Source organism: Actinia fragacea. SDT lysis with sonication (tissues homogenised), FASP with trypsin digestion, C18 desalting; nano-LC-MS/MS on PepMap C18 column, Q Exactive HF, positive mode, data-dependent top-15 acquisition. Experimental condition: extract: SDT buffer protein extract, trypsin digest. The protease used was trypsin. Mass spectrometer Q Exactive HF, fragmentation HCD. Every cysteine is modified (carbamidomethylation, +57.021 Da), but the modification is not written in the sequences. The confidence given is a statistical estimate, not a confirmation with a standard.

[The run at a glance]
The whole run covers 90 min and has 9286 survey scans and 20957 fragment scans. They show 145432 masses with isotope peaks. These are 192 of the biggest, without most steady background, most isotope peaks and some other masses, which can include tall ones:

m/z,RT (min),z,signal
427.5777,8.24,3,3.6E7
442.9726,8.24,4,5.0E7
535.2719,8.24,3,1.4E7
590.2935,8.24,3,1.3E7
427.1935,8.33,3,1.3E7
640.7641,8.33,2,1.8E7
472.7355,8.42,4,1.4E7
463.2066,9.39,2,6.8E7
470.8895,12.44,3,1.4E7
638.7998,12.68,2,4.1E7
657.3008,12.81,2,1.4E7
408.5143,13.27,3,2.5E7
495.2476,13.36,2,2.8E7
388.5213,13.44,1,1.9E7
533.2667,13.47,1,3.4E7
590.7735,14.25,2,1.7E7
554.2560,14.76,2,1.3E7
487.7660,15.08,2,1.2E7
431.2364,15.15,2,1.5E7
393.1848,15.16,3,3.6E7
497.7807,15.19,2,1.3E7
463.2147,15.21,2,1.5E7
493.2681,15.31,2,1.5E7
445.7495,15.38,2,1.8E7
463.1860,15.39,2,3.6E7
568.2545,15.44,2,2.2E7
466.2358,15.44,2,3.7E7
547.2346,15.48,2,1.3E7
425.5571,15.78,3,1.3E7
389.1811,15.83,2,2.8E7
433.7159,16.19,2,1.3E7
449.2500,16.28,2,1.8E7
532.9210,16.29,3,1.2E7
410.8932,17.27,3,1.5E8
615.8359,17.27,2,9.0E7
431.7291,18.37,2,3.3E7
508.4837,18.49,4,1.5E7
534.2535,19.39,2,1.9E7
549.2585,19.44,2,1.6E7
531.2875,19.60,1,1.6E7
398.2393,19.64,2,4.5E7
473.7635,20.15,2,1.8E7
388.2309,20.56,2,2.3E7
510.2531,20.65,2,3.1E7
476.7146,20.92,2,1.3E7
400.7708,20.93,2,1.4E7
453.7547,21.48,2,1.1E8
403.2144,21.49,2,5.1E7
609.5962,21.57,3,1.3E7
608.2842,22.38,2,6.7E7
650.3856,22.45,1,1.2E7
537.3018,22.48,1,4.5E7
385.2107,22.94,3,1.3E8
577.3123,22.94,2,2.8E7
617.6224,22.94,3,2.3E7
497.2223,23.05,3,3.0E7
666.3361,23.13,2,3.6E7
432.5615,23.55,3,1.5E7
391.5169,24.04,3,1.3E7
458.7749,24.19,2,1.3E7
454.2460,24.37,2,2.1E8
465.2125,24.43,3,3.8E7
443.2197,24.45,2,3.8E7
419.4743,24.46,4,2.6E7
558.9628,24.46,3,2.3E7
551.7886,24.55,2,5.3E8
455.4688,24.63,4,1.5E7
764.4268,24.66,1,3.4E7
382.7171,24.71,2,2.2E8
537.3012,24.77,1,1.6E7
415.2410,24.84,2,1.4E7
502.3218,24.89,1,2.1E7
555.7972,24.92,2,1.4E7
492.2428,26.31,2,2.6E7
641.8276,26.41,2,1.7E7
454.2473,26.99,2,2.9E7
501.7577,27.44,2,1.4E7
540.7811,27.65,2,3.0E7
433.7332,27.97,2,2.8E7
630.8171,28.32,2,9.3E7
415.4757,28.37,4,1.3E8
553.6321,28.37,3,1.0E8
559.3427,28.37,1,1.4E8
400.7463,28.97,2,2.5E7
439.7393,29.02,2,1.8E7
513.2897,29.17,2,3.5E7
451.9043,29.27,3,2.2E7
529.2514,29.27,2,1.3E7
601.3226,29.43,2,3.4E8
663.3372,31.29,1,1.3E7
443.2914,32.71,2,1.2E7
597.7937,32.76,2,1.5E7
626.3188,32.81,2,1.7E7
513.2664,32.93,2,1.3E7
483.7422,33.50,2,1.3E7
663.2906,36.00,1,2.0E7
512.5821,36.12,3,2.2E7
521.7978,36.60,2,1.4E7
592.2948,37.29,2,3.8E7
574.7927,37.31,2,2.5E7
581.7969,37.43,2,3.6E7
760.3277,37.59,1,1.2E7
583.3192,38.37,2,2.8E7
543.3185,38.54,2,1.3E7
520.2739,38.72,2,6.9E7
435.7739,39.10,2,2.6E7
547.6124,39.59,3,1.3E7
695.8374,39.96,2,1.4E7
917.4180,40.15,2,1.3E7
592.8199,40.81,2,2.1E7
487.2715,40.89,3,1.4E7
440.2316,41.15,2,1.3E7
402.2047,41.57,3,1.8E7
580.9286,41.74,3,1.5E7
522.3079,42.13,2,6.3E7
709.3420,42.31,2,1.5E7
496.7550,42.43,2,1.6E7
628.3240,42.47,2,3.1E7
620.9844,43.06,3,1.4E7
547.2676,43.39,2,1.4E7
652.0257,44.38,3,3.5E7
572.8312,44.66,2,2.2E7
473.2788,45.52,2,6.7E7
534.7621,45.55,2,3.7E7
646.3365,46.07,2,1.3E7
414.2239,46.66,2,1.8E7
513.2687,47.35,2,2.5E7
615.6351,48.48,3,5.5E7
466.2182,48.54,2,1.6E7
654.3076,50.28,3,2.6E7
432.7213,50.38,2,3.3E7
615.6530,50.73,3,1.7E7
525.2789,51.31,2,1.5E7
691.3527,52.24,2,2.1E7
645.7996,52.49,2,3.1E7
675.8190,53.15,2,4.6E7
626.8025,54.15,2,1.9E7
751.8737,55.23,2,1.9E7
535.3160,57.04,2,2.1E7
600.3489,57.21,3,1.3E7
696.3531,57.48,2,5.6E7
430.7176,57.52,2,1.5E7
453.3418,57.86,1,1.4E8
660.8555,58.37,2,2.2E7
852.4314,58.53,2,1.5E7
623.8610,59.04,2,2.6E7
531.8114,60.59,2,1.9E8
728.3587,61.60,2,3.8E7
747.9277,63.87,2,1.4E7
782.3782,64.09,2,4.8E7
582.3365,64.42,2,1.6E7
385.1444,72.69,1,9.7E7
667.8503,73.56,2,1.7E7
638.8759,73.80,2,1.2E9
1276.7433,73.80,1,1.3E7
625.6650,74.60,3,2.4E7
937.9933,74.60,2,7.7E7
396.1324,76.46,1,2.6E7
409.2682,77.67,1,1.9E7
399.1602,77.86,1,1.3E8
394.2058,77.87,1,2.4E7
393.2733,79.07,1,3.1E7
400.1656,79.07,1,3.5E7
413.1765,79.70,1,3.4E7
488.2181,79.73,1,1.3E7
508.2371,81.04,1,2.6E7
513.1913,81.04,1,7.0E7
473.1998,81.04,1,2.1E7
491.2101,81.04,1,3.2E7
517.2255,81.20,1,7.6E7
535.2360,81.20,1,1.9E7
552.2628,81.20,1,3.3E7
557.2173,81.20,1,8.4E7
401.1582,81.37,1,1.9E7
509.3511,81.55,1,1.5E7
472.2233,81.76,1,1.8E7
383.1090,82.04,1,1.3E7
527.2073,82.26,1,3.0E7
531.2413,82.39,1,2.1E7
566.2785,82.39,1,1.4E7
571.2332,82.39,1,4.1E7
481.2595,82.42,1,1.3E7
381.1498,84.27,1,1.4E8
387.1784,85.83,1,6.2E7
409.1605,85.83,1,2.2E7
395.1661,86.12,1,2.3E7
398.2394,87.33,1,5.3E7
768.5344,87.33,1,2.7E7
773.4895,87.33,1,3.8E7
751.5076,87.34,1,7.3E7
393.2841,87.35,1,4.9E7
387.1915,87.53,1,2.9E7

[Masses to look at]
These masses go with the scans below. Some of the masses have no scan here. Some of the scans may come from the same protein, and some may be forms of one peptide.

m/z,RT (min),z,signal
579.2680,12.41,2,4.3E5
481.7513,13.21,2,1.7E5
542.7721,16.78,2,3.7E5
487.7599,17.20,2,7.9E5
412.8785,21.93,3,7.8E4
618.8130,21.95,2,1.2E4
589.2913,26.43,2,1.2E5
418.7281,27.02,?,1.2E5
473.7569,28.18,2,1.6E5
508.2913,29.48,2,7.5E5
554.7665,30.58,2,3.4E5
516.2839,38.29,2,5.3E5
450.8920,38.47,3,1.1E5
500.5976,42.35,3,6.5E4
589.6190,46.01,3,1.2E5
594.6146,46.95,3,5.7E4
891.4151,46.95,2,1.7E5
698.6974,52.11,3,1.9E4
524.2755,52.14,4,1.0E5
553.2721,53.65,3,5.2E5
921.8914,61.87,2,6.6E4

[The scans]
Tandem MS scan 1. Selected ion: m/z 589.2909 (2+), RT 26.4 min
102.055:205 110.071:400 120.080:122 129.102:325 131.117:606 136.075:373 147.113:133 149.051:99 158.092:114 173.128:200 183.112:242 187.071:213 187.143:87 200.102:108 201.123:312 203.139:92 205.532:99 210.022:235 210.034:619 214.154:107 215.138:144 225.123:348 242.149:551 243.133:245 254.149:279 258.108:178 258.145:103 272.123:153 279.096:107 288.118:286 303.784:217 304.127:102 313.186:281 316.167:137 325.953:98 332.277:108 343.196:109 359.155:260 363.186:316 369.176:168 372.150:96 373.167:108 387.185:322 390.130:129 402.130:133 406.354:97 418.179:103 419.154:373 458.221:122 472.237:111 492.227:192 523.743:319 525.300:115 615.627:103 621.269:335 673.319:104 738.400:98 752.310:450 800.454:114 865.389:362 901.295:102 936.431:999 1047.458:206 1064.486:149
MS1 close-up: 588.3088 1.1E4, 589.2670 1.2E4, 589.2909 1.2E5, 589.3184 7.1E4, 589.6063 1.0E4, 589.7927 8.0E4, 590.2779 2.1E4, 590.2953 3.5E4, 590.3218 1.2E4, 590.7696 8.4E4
Ranked matches:
  IQALMEESEK	99%
Ion assignments: 102.055: imm E; 129.102: y1-18; 147.113: y1; 214.154: a2; 225.123: b2-17; 242.149: b2; 258.145: y2-18; 313.186: b3; 316.167: internal ALM; 363.186: y3; 390.130: internal MEE; 492.227: y4; 523.743: y9-18^2+; 621.269: y5; 752.310: y6; 865.389: y7; 936.431: y8; 1047.458: y9-17; 1064.486: y9

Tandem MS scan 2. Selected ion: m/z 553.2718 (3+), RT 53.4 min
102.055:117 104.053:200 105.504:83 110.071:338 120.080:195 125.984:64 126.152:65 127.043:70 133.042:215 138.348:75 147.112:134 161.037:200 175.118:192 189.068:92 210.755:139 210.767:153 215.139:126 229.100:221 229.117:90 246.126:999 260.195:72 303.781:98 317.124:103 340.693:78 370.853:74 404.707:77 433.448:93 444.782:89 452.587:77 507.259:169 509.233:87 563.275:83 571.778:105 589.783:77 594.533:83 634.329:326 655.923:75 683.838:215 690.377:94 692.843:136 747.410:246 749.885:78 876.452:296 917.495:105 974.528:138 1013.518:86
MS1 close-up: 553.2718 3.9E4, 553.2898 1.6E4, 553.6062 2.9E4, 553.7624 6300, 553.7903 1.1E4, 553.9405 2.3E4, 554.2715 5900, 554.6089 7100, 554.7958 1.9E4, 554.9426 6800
Ranked matches:
  CIELEHELSMLQR	99%
Ion assignments: 102.055: imm E; 104.053: imm M; 110.071: imm H; 133.042: a1; 175.118: y1; 246.126: a2; 507.259: y8^2+; 509.233: internal ELEH; 563.275: y9-17^2+; 571.778: y9^2+; 634.329: y5; 683.838: y11-18^2+; 692.843: y11^2+; 747.410: y6; 876.452: y7; 1013.518: y8

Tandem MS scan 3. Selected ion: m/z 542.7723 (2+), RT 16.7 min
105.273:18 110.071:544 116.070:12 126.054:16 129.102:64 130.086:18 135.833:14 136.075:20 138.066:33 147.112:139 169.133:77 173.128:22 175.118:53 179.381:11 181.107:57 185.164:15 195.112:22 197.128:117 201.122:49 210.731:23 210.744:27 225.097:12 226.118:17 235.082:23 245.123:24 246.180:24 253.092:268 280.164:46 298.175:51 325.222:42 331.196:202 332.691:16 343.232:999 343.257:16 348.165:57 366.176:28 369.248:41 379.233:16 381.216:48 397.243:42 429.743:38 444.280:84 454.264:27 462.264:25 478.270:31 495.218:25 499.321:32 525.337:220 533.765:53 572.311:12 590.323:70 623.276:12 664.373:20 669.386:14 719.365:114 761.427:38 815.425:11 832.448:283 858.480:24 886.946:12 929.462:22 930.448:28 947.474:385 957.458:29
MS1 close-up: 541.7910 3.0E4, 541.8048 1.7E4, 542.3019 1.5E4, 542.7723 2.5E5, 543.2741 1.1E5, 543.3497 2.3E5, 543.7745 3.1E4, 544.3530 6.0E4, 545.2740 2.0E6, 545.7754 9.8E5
Ranked matches:
  HDLEQSLSR	99%
Ion assignments: 110.071: imm H; 173.128: internal SL-28; 175.118: y1; 201.122: internal SL; 225.097: a2; 235.082: b2-18; 245.123: y2-17; 253.092: b2; 348.165: b3-18; 366.176: b3; 462.264: y4; 495.218: b4; 533.765: p-18^2+; 572.311: y5-18; 590.323: y5; 623.276: b5; 719.365: y6; 815.425: y7-17; 832.448: y7; 929.462: y8-18; 930.448: y8-17; 947.474: y8

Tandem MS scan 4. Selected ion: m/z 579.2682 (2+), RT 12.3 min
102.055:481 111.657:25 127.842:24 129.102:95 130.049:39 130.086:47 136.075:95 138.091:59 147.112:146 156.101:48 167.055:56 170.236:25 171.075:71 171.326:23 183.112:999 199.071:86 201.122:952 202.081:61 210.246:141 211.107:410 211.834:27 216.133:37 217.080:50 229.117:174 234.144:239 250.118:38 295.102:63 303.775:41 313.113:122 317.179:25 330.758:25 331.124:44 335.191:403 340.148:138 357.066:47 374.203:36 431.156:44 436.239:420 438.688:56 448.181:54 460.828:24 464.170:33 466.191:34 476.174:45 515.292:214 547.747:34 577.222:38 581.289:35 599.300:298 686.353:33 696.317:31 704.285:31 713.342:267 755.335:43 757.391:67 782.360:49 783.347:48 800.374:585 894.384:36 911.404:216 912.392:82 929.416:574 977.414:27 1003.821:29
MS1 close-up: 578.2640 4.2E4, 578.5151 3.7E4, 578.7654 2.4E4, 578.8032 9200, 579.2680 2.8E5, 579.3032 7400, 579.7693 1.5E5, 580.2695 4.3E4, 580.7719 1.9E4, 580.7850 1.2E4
Ranked matches:
  EVESNYTTSK	99%
Ion assignments: 102.055: a1; 129.102: y1-18; 130.086: y1-17; 136.075: imm Y; 147.112: y1; 199.071: internal ES-18; 201.122: a2; 202.081: internal SN; 211.107: b2-18; 216.133: y2-18; 217.080: internal ES; 229.117: b2; 234.144: y2; 313.113: internal ESN-18; 317.179: y3-18; 331.124: internal ESN; 335.191: y3; 340.148: b3-18; 436.239: y4; 466.191: internal SNYT; 581.289: y5-18; 599.300: y5; 696.317: y6-17; 704.285: b6-18; 713.342: y6; 782.360: y7-18; 783.347: y7-17; 800.374: y7; 911.404: y8-18; 912.392: y8-17; 929.416: y8

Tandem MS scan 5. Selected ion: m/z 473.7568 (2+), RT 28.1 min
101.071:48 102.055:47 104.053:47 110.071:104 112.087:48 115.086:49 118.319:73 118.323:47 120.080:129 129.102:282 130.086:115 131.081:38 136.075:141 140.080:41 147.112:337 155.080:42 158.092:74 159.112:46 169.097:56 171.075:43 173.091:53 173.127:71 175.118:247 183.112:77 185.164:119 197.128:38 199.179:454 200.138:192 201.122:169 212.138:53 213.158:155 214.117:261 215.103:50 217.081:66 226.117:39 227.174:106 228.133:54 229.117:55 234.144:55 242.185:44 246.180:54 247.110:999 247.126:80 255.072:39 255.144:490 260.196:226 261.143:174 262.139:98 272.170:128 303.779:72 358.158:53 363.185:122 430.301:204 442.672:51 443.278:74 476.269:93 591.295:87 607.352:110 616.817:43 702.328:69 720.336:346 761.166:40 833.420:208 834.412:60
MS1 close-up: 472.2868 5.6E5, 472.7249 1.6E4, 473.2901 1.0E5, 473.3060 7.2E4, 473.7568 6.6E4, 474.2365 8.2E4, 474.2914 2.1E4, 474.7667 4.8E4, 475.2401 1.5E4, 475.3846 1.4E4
Ranked matches:
  IIEDLTDK	99%
Ion assignments: 102.055: imm E; 129.102: y1-18; 130.086: y1-17; 147.112: y1; 199.179: a2; 227.174: b2; 262.139: y2; 358.158: internal IED; 363.185: y3; 476.269: y4; 591.295: y5; 702.328: y6-18; 720.336: y6; 833.420: y7

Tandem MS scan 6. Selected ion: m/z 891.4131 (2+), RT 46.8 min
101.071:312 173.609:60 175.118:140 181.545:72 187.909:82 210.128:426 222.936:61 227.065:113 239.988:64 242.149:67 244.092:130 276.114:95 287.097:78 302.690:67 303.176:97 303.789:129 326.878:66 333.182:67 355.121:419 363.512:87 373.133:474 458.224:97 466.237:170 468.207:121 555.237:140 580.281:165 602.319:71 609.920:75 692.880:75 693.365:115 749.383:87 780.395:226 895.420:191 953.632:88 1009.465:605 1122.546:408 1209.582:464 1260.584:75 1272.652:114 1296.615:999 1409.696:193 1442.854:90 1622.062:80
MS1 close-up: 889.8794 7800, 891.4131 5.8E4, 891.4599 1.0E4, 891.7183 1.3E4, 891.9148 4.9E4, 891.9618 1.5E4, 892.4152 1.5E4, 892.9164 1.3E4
Ranked matches:
  EDQLSSLNDSLNYQR	99%
Ion assignments: 101.071: imm Q; 175.118: y1; 227.065: b2-18; 242.149: internal QL; 244.092: internal DQ; 303.176: y2; 355.121: b3-18; 373.133: b3; 466.237: y3; 468.207: b4-18; 555.237: b5-18; 580.281: y4; 693.365: y5; 780.395: y6; 895.420: y7; 1009.465: y8; 1122.546: y9; 1209.582: y10; 1296.615: y11; 1409.696: y12

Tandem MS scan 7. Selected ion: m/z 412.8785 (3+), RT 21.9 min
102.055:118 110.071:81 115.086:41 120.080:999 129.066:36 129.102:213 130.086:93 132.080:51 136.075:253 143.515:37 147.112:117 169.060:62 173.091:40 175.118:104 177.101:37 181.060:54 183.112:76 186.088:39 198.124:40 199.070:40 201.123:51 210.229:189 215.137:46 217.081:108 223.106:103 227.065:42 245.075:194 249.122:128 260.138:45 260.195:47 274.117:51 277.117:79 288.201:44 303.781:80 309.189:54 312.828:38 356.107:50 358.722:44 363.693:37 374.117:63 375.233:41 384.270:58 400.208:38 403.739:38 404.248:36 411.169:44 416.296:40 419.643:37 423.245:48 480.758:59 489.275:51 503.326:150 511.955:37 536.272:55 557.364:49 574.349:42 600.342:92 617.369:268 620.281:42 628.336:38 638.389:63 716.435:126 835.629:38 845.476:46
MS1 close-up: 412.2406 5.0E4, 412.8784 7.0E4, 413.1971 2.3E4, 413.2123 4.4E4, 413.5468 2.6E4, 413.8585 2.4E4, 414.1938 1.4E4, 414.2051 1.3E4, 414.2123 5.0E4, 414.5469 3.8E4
Ranked matches:
  FEDEVNSLRK	99%
Ion assignments: 102.055: imm E; 120.080: imm F; 129.102: y1-18; 130.086: y1-17; 147.112: y1; 183.112: internal SL-18; 201.123: internal SL; 217.081: internal ED-28; 227.065: internal ED-18; 245.075: internal ED; 249.122: a2; 277.117: b2; 309.189: y5^2+; 356.107: internal EDE-18; 358.722: y6^2+; 374.117: internal EDE; 416.296: y3; 423.245: y7^2+; 480.758: y8^2+; 503.326: y4; 536.272: y9-18^2+; 600.342: y5-17; 617.369: y5; 716.435: y6; 845.476: y7

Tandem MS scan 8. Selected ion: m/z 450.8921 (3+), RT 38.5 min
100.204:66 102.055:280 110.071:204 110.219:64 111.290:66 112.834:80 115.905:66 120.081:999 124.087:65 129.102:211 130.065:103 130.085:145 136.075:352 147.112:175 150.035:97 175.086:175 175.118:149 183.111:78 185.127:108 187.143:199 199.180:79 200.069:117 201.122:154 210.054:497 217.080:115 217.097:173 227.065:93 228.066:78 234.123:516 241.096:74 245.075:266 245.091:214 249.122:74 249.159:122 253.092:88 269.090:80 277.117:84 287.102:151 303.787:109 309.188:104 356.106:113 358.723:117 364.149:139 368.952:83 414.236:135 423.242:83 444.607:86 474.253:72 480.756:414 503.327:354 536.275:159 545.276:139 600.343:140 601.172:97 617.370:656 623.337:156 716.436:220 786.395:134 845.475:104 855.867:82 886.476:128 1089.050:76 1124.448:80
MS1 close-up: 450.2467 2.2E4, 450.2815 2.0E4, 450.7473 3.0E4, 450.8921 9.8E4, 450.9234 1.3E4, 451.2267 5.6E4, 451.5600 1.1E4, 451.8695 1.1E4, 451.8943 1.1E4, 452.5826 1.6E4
Compared with scan 7, the neutral mass is about 114.04 Da heavier. Recurring here: scan 7's y4, y5, y5^2+, y6, y6^2+, y7, y7^2+ and y8^2+.
Ranked matches:
  NFEDEVNSLRK	99%
Ion assignments: 102.055: imm E; 120.081: imm F; 129.102: y1-18; 130.085: y1-17; 147.112: y1; 183.111: internal SL-18; 201.122: internal SL; 217.080: internal ED-28; 227.065: internal ED-18; 234.123: a2; 245.075: internal ED; 245.091: b2-17; 249.122: internal FE-28; 277.117: internal FE; 309.188: y5^2+; 358.723: y6^2+; 414.236: y7-18^2+; 423.242: y7^2+; 480.756: y8^2+; 503.327: y4; 536.275: y9-18^2+; 545.276: y9^2+; 600.343: y5-17; 617.370: y5; 716.436: y6; 845.475: y7

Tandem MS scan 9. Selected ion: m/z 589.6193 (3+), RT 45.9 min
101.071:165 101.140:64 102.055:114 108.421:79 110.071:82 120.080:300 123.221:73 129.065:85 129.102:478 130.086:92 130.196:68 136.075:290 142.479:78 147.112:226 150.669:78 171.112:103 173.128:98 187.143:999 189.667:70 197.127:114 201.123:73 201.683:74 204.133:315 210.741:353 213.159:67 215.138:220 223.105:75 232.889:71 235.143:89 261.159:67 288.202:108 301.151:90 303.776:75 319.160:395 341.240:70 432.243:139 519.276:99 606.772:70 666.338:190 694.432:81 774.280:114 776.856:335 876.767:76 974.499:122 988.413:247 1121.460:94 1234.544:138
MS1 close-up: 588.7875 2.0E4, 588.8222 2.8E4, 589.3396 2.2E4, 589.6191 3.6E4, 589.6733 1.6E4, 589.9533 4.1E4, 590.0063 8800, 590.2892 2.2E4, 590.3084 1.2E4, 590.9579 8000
Ranked matches:
  TIEDRDEEIFSLN[Deamidated]GK	99%
Ion assignments: 102.055: imm E; 120.080: imm F; 129.102: y1-18; 130.086: y1-17; 147.112: y1; 173.128: internal SL-28; 187.143: a2; 197.127: b2-18; 201.123: internal SL; 204.133: y2; 215.138: b2; 261.159: internal IF; 301.151: y3-18; 319.160: y3; 432.243: y4; 519.276: y5; 666.338: y6; 776.856: y13^2+; 988.413: b8

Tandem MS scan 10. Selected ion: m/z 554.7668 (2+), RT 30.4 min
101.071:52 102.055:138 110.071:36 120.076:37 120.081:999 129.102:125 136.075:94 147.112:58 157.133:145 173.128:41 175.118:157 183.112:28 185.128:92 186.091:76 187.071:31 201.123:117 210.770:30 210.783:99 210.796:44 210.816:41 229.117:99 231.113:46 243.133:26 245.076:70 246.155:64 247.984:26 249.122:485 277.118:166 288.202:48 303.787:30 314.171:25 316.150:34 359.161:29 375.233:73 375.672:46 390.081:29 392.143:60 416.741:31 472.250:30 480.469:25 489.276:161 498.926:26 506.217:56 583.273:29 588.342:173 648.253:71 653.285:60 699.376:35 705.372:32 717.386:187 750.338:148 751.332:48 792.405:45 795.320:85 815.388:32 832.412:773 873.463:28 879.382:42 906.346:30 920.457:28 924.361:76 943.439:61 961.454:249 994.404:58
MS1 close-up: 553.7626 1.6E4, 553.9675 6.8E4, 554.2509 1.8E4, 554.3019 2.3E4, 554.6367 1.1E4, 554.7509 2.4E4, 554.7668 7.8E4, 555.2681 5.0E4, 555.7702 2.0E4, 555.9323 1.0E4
Against scan 7, the neutral mass is about 128.09 Da lighter. Shared peaks include scan 7's b2. Shifted by that mass: that scan's y3 to 288.202 (y2 here), y4 to 375.233 (y3 here), y5 to 489.276 (y4 here), y6 to 588.342 (y5 here), y7 to 717.386 (y6 here).
Ranked matches:
  FEDEVNSLR	99%
Ion assignments: 102.055: imm E; 120.081: imm F; 173.128: internal SL-28; 175.118: y1; 183.112: internal SL-18; 201.123: internal SL; 229.117: internal EV; 245.076: internal ED; 249.122: a2; 277.118: b2; 288.202: y2; 375.233: y3; 392.143: b3; 472.250: y4-17; 489.276: y4; 588.342: y5; 699.376: y6-18; 717.386: y6; 815.388: y7-17; 832.412: y7; 943.439: y8-18; 961.454: y8

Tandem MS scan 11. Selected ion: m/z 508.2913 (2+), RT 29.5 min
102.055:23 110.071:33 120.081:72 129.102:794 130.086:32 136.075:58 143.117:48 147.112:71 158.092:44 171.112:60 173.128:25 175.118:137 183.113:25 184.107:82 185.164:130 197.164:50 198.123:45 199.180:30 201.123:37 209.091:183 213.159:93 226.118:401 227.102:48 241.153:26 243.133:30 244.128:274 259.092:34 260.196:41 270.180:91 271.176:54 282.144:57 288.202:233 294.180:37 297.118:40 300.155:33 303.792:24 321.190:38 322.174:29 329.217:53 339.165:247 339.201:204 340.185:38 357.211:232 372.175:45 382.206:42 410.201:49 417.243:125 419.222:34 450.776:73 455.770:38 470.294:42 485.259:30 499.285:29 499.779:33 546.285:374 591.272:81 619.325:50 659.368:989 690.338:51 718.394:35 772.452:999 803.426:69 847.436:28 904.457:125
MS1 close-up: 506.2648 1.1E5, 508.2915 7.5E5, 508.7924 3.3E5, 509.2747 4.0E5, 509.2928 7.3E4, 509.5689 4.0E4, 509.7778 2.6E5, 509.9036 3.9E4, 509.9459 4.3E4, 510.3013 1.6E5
Ranked matches:
  DKLIEELR	99%
Ion assignments: 102.055: imm E; 158.092: y1-17; 175.118: y1; 226.118: b2-18; 227.102: b2-17; 243.133: internal IE; 244.128: b2; 259.092: internal EE; 271.176: y2-17; 288.202: y2; 329.217: a3; 339.201: b3-18; 340.185: b3-17; 357.211: b3; 372.175: internal IEE; 417.243: y3; 450.776: y7^2+; 470.294: b4; 485.259: internal LIEE; 499.285: p-18^2+; 499.779: p-17^2+; 546.285: y4; 659.368: y5; 772.452: y6

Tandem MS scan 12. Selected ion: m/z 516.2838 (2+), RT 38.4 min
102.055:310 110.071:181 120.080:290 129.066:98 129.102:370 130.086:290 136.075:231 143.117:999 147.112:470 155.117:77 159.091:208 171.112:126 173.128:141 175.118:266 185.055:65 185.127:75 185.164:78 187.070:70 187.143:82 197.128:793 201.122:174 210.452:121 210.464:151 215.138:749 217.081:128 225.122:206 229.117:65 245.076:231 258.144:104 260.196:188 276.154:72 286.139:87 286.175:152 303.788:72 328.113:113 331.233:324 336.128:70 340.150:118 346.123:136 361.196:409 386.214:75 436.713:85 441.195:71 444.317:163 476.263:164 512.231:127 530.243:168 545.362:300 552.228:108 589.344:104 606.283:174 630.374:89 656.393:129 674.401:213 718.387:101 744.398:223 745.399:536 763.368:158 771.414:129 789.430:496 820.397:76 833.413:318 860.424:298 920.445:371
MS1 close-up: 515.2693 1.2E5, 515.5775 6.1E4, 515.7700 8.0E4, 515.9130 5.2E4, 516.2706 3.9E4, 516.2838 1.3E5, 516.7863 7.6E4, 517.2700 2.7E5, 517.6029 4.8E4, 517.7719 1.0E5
Ranked matches:
  ELDETLAIK	99%
Ion assignments: 102.055: a1; 129.102: y1-18; 130.086: y1-17; 147.112: y1; 215.138: a2; 225.122: b2-18; 260.196: y2; 286.175: internal TLA; 328.113: internal DET-18; 331.233: y3; 340.150: b3-18; 346.123: internal DET; 386.214: y7-18^2+; 444.317: y4; 545.362: y5; 656.393: y6-18; 674.401: y6; 771.414: y7-18; 789.430: y7

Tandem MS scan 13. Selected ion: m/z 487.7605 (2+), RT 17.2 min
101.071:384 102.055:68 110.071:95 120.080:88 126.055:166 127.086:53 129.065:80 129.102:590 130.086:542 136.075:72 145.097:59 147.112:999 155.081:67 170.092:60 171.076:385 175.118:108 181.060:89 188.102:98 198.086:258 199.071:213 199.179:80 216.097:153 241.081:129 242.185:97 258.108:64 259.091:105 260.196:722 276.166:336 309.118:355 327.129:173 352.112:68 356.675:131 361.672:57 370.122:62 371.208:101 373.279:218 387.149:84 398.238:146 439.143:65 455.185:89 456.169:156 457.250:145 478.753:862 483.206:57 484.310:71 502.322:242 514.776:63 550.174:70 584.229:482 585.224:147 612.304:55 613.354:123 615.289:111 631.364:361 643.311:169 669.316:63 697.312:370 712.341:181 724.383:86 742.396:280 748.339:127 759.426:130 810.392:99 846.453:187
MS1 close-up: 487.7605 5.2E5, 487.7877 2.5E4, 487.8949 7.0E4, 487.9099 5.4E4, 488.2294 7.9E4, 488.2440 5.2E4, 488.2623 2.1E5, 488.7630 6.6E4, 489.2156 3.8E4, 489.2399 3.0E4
Ranked matches:
  QSQEEILK	99%
Ion assignments: 101.071: a1; 102.055: imm E; 129.102: y1-18; 130.086: y1-17; 147.112: y1; 188.102: a2; 198.086: b2-18; 199.071: b2-17; 216.097: b2; 241.081: internal EE-18; 242.185: y2-18; 258.108: internal QE; 259.091: internal EE; 260.196: y2; 327.129: b3-17; 371.208: y6-18^2+; 373.279: y3; 387.149: internal QEE; 455.185: b4-18; 456.169: b4-17; 478.753: p-18^2+; 484.310: y4-18; 502.322: y4; 584.229: b5-18; 613.354: y5-18; 631.364: y5; 697.312: b6-18; 742.396: y6-17; 759.426: y6; 810.392: b7-18; 846.453: y7

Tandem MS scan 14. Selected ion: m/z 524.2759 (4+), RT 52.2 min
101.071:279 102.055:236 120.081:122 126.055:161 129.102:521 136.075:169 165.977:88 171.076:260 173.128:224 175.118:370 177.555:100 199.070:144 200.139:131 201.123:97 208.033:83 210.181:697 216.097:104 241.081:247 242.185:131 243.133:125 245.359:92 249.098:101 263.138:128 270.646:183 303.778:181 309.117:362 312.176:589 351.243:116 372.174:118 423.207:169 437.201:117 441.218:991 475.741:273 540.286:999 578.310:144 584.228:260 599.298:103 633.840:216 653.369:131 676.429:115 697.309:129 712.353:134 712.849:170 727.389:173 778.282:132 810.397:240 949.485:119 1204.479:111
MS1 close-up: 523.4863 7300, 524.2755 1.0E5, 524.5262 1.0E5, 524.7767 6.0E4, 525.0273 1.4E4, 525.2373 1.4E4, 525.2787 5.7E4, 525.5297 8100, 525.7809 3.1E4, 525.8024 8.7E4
Ranked matches:
  QSQEEILKIEENLVEHR	90%
Ion assignments: 101.071: a1; 102.055: imm E; 175.118: y1; 199.070: b2-17; 216.097: b2; 242.185: internal LK; 243.133: internal EI; 270.646: y4^2+; 312.176: y2; 372.174: internal EEI; 423.207: y3-18; 441.218: y3; 540.286: y4; 584.228: b5-18; 633.840: y10^2+; 653.369: y5; 697.309: b6-18; 712.353: b12-18^2+; 712.849: b12-17^2+; 810.397: b7-18

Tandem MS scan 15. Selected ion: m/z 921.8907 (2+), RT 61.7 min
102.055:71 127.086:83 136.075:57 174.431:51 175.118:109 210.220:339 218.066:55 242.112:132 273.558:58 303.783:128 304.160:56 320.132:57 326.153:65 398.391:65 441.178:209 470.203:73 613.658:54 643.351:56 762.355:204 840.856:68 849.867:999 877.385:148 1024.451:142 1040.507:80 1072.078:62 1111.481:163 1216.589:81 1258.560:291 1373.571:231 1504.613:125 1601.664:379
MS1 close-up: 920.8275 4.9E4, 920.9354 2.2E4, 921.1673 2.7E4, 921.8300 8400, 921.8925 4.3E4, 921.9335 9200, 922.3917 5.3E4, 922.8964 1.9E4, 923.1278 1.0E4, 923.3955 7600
Ranked matches:
  SGPPMDFSFDSEELER	99%
Ion assignments: 102.055: imm E; 175.118: y1; 242.112: b3; 304.160: y2; 326.153: internal PPM; 441.178: internal PPMD; 470.203: b5; 762.355: y6; 840.856: y14-18^2+; 849.867: y14^2+; 877.385: y7; 1024.451: y8; 1111.481: y9; 1258.560: y10; 1373.571: y11; 1504.613: y12; 1601.664: y13

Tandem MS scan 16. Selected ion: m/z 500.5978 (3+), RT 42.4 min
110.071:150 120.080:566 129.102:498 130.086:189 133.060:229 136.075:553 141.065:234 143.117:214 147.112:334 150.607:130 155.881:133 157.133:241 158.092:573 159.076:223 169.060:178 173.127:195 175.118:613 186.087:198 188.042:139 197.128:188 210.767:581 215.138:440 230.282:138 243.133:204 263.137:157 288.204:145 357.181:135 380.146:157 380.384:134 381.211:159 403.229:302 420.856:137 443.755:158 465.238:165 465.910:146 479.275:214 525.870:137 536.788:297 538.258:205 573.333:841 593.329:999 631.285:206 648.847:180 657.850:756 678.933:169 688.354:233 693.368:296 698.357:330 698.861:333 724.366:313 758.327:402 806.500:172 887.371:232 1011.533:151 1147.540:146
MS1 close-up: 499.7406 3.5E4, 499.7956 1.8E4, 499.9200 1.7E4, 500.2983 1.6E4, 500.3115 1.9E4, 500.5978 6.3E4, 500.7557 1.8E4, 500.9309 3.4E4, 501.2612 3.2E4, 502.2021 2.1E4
Ranked matches:
  NAEIDRLN[Deamidated]GILDR	99%
Ion assignments: 158.092: a2; 169.060: b2-17; 175.118: y1; 186.087: b2; 403.229: y3; 479.275: y8^2+; 536.788: y9^2+; 573.333: y5; 593.329: y10^2+; 648.847: y11-18^2+; 657.850: y11^2+; 688.354: y6; 693.368: y12^2+

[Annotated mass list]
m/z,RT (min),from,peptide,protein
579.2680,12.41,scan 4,EVESNYTTSK,GRIP and coiled-coil domain-containing protein 2-like (A0A6P8IJG5)
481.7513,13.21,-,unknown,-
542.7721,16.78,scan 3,HDLEQSLSR,GRIP and coiled-coil domain-containing protein 2-like (A0A6P8IJG5)
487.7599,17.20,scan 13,QSQEEILK,GRIP and coiled-coil domain-containing protein 2-like (A0A6P8IJG5)
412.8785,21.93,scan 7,FEDEVNSLRK,GRIP and coiled-coil domain-containing protein 2-like (A0A6P8IJG5)
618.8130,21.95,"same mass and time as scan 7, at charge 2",FEDEVNSLRK,GRIP and coiled-coil domain-containing protein 2-like (A0A6P8IJG5)
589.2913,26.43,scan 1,IQALMEESEK,GRIP and coiled-coil domain-containing protein 2-like (A0A6P8IJG5)
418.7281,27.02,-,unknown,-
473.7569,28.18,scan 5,IIEDLTDK,GRIP and coiled-coil domain-containing protein 2-like (A0A6P8IJG5)
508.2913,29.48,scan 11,DKLIEELR,GRIP and coiled-coil domain-containing protein 2-like (A0A6P8IJG5)
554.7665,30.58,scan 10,FEDEVNSLR,GRIP and coiled-coil domain-containing protein 2-like (A0A6P8IJG5)
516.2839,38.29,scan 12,ELDETLAIK,GRIP and coiled-coil domain-containing protein 2-like (A0A6P8IJG5)
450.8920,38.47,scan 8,NFEDEVNSLRK,GRIP and coiled-coil domain-containing protein 2-like (A0A6P8IJG5)
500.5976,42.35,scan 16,NAEIDRLN[Deamidated]GILDR,GRIP and coiled-coil domain-containing protein 2-like (A0A6P8IJG5)
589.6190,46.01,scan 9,TIEDRDEEIFSLN[Deamidated]GK,GRIP and coiled-coil domain-containing protein 2-like (A0A6P8IJG5)
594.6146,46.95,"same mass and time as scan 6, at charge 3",EDQLSSLNDSLNYQR,GRIP and coiled-coil domain-containing protein 2-like (A0A6P8IJG5)
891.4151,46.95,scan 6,EDQLSSLNDSLNYQR,GRIP and coiled-coil domain-containing protein 2-like (A0A6P8IJG5)
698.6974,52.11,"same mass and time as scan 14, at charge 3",QSQEEILKIEENLVEHR,GRIP and coiled-coil domain-containing protein 2-like (A0A6P8IJG5)
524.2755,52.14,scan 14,QSQEEILKIEENLVEHR,GRIP and coiled-coil domain-containing protein 2-like (A0A6P8IJG5)
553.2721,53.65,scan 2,CIELEHELSMLQR,GRIP and coiled-coil domain-containing protein 2-like (A0A6P8IJG5)
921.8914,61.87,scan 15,SGPPMDFSFDSEELER,GRIP and coiled-coil domain-containing protein 2-like (A0A6P8IJG5)

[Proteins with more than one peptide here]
- Scans 1, 2, 3, 4, 5, 6, 7, 8, 9, 10, 11, 12, 13, 14, 15 and 16: 16 peptides of GRIP and coiled-coil domain-containing protein 2-like (LOC116301995, A0A6P8IJG5, Actinia tenebrosa). These scans cover residues 311-326, 419-426, 435-449, 636-648, 767-775, 977-984, 987-996, 1001-1011, 1112-1124, 1127-1135, 1184-1200, 1228-1242 and 1343-1352 of its 2836 residues.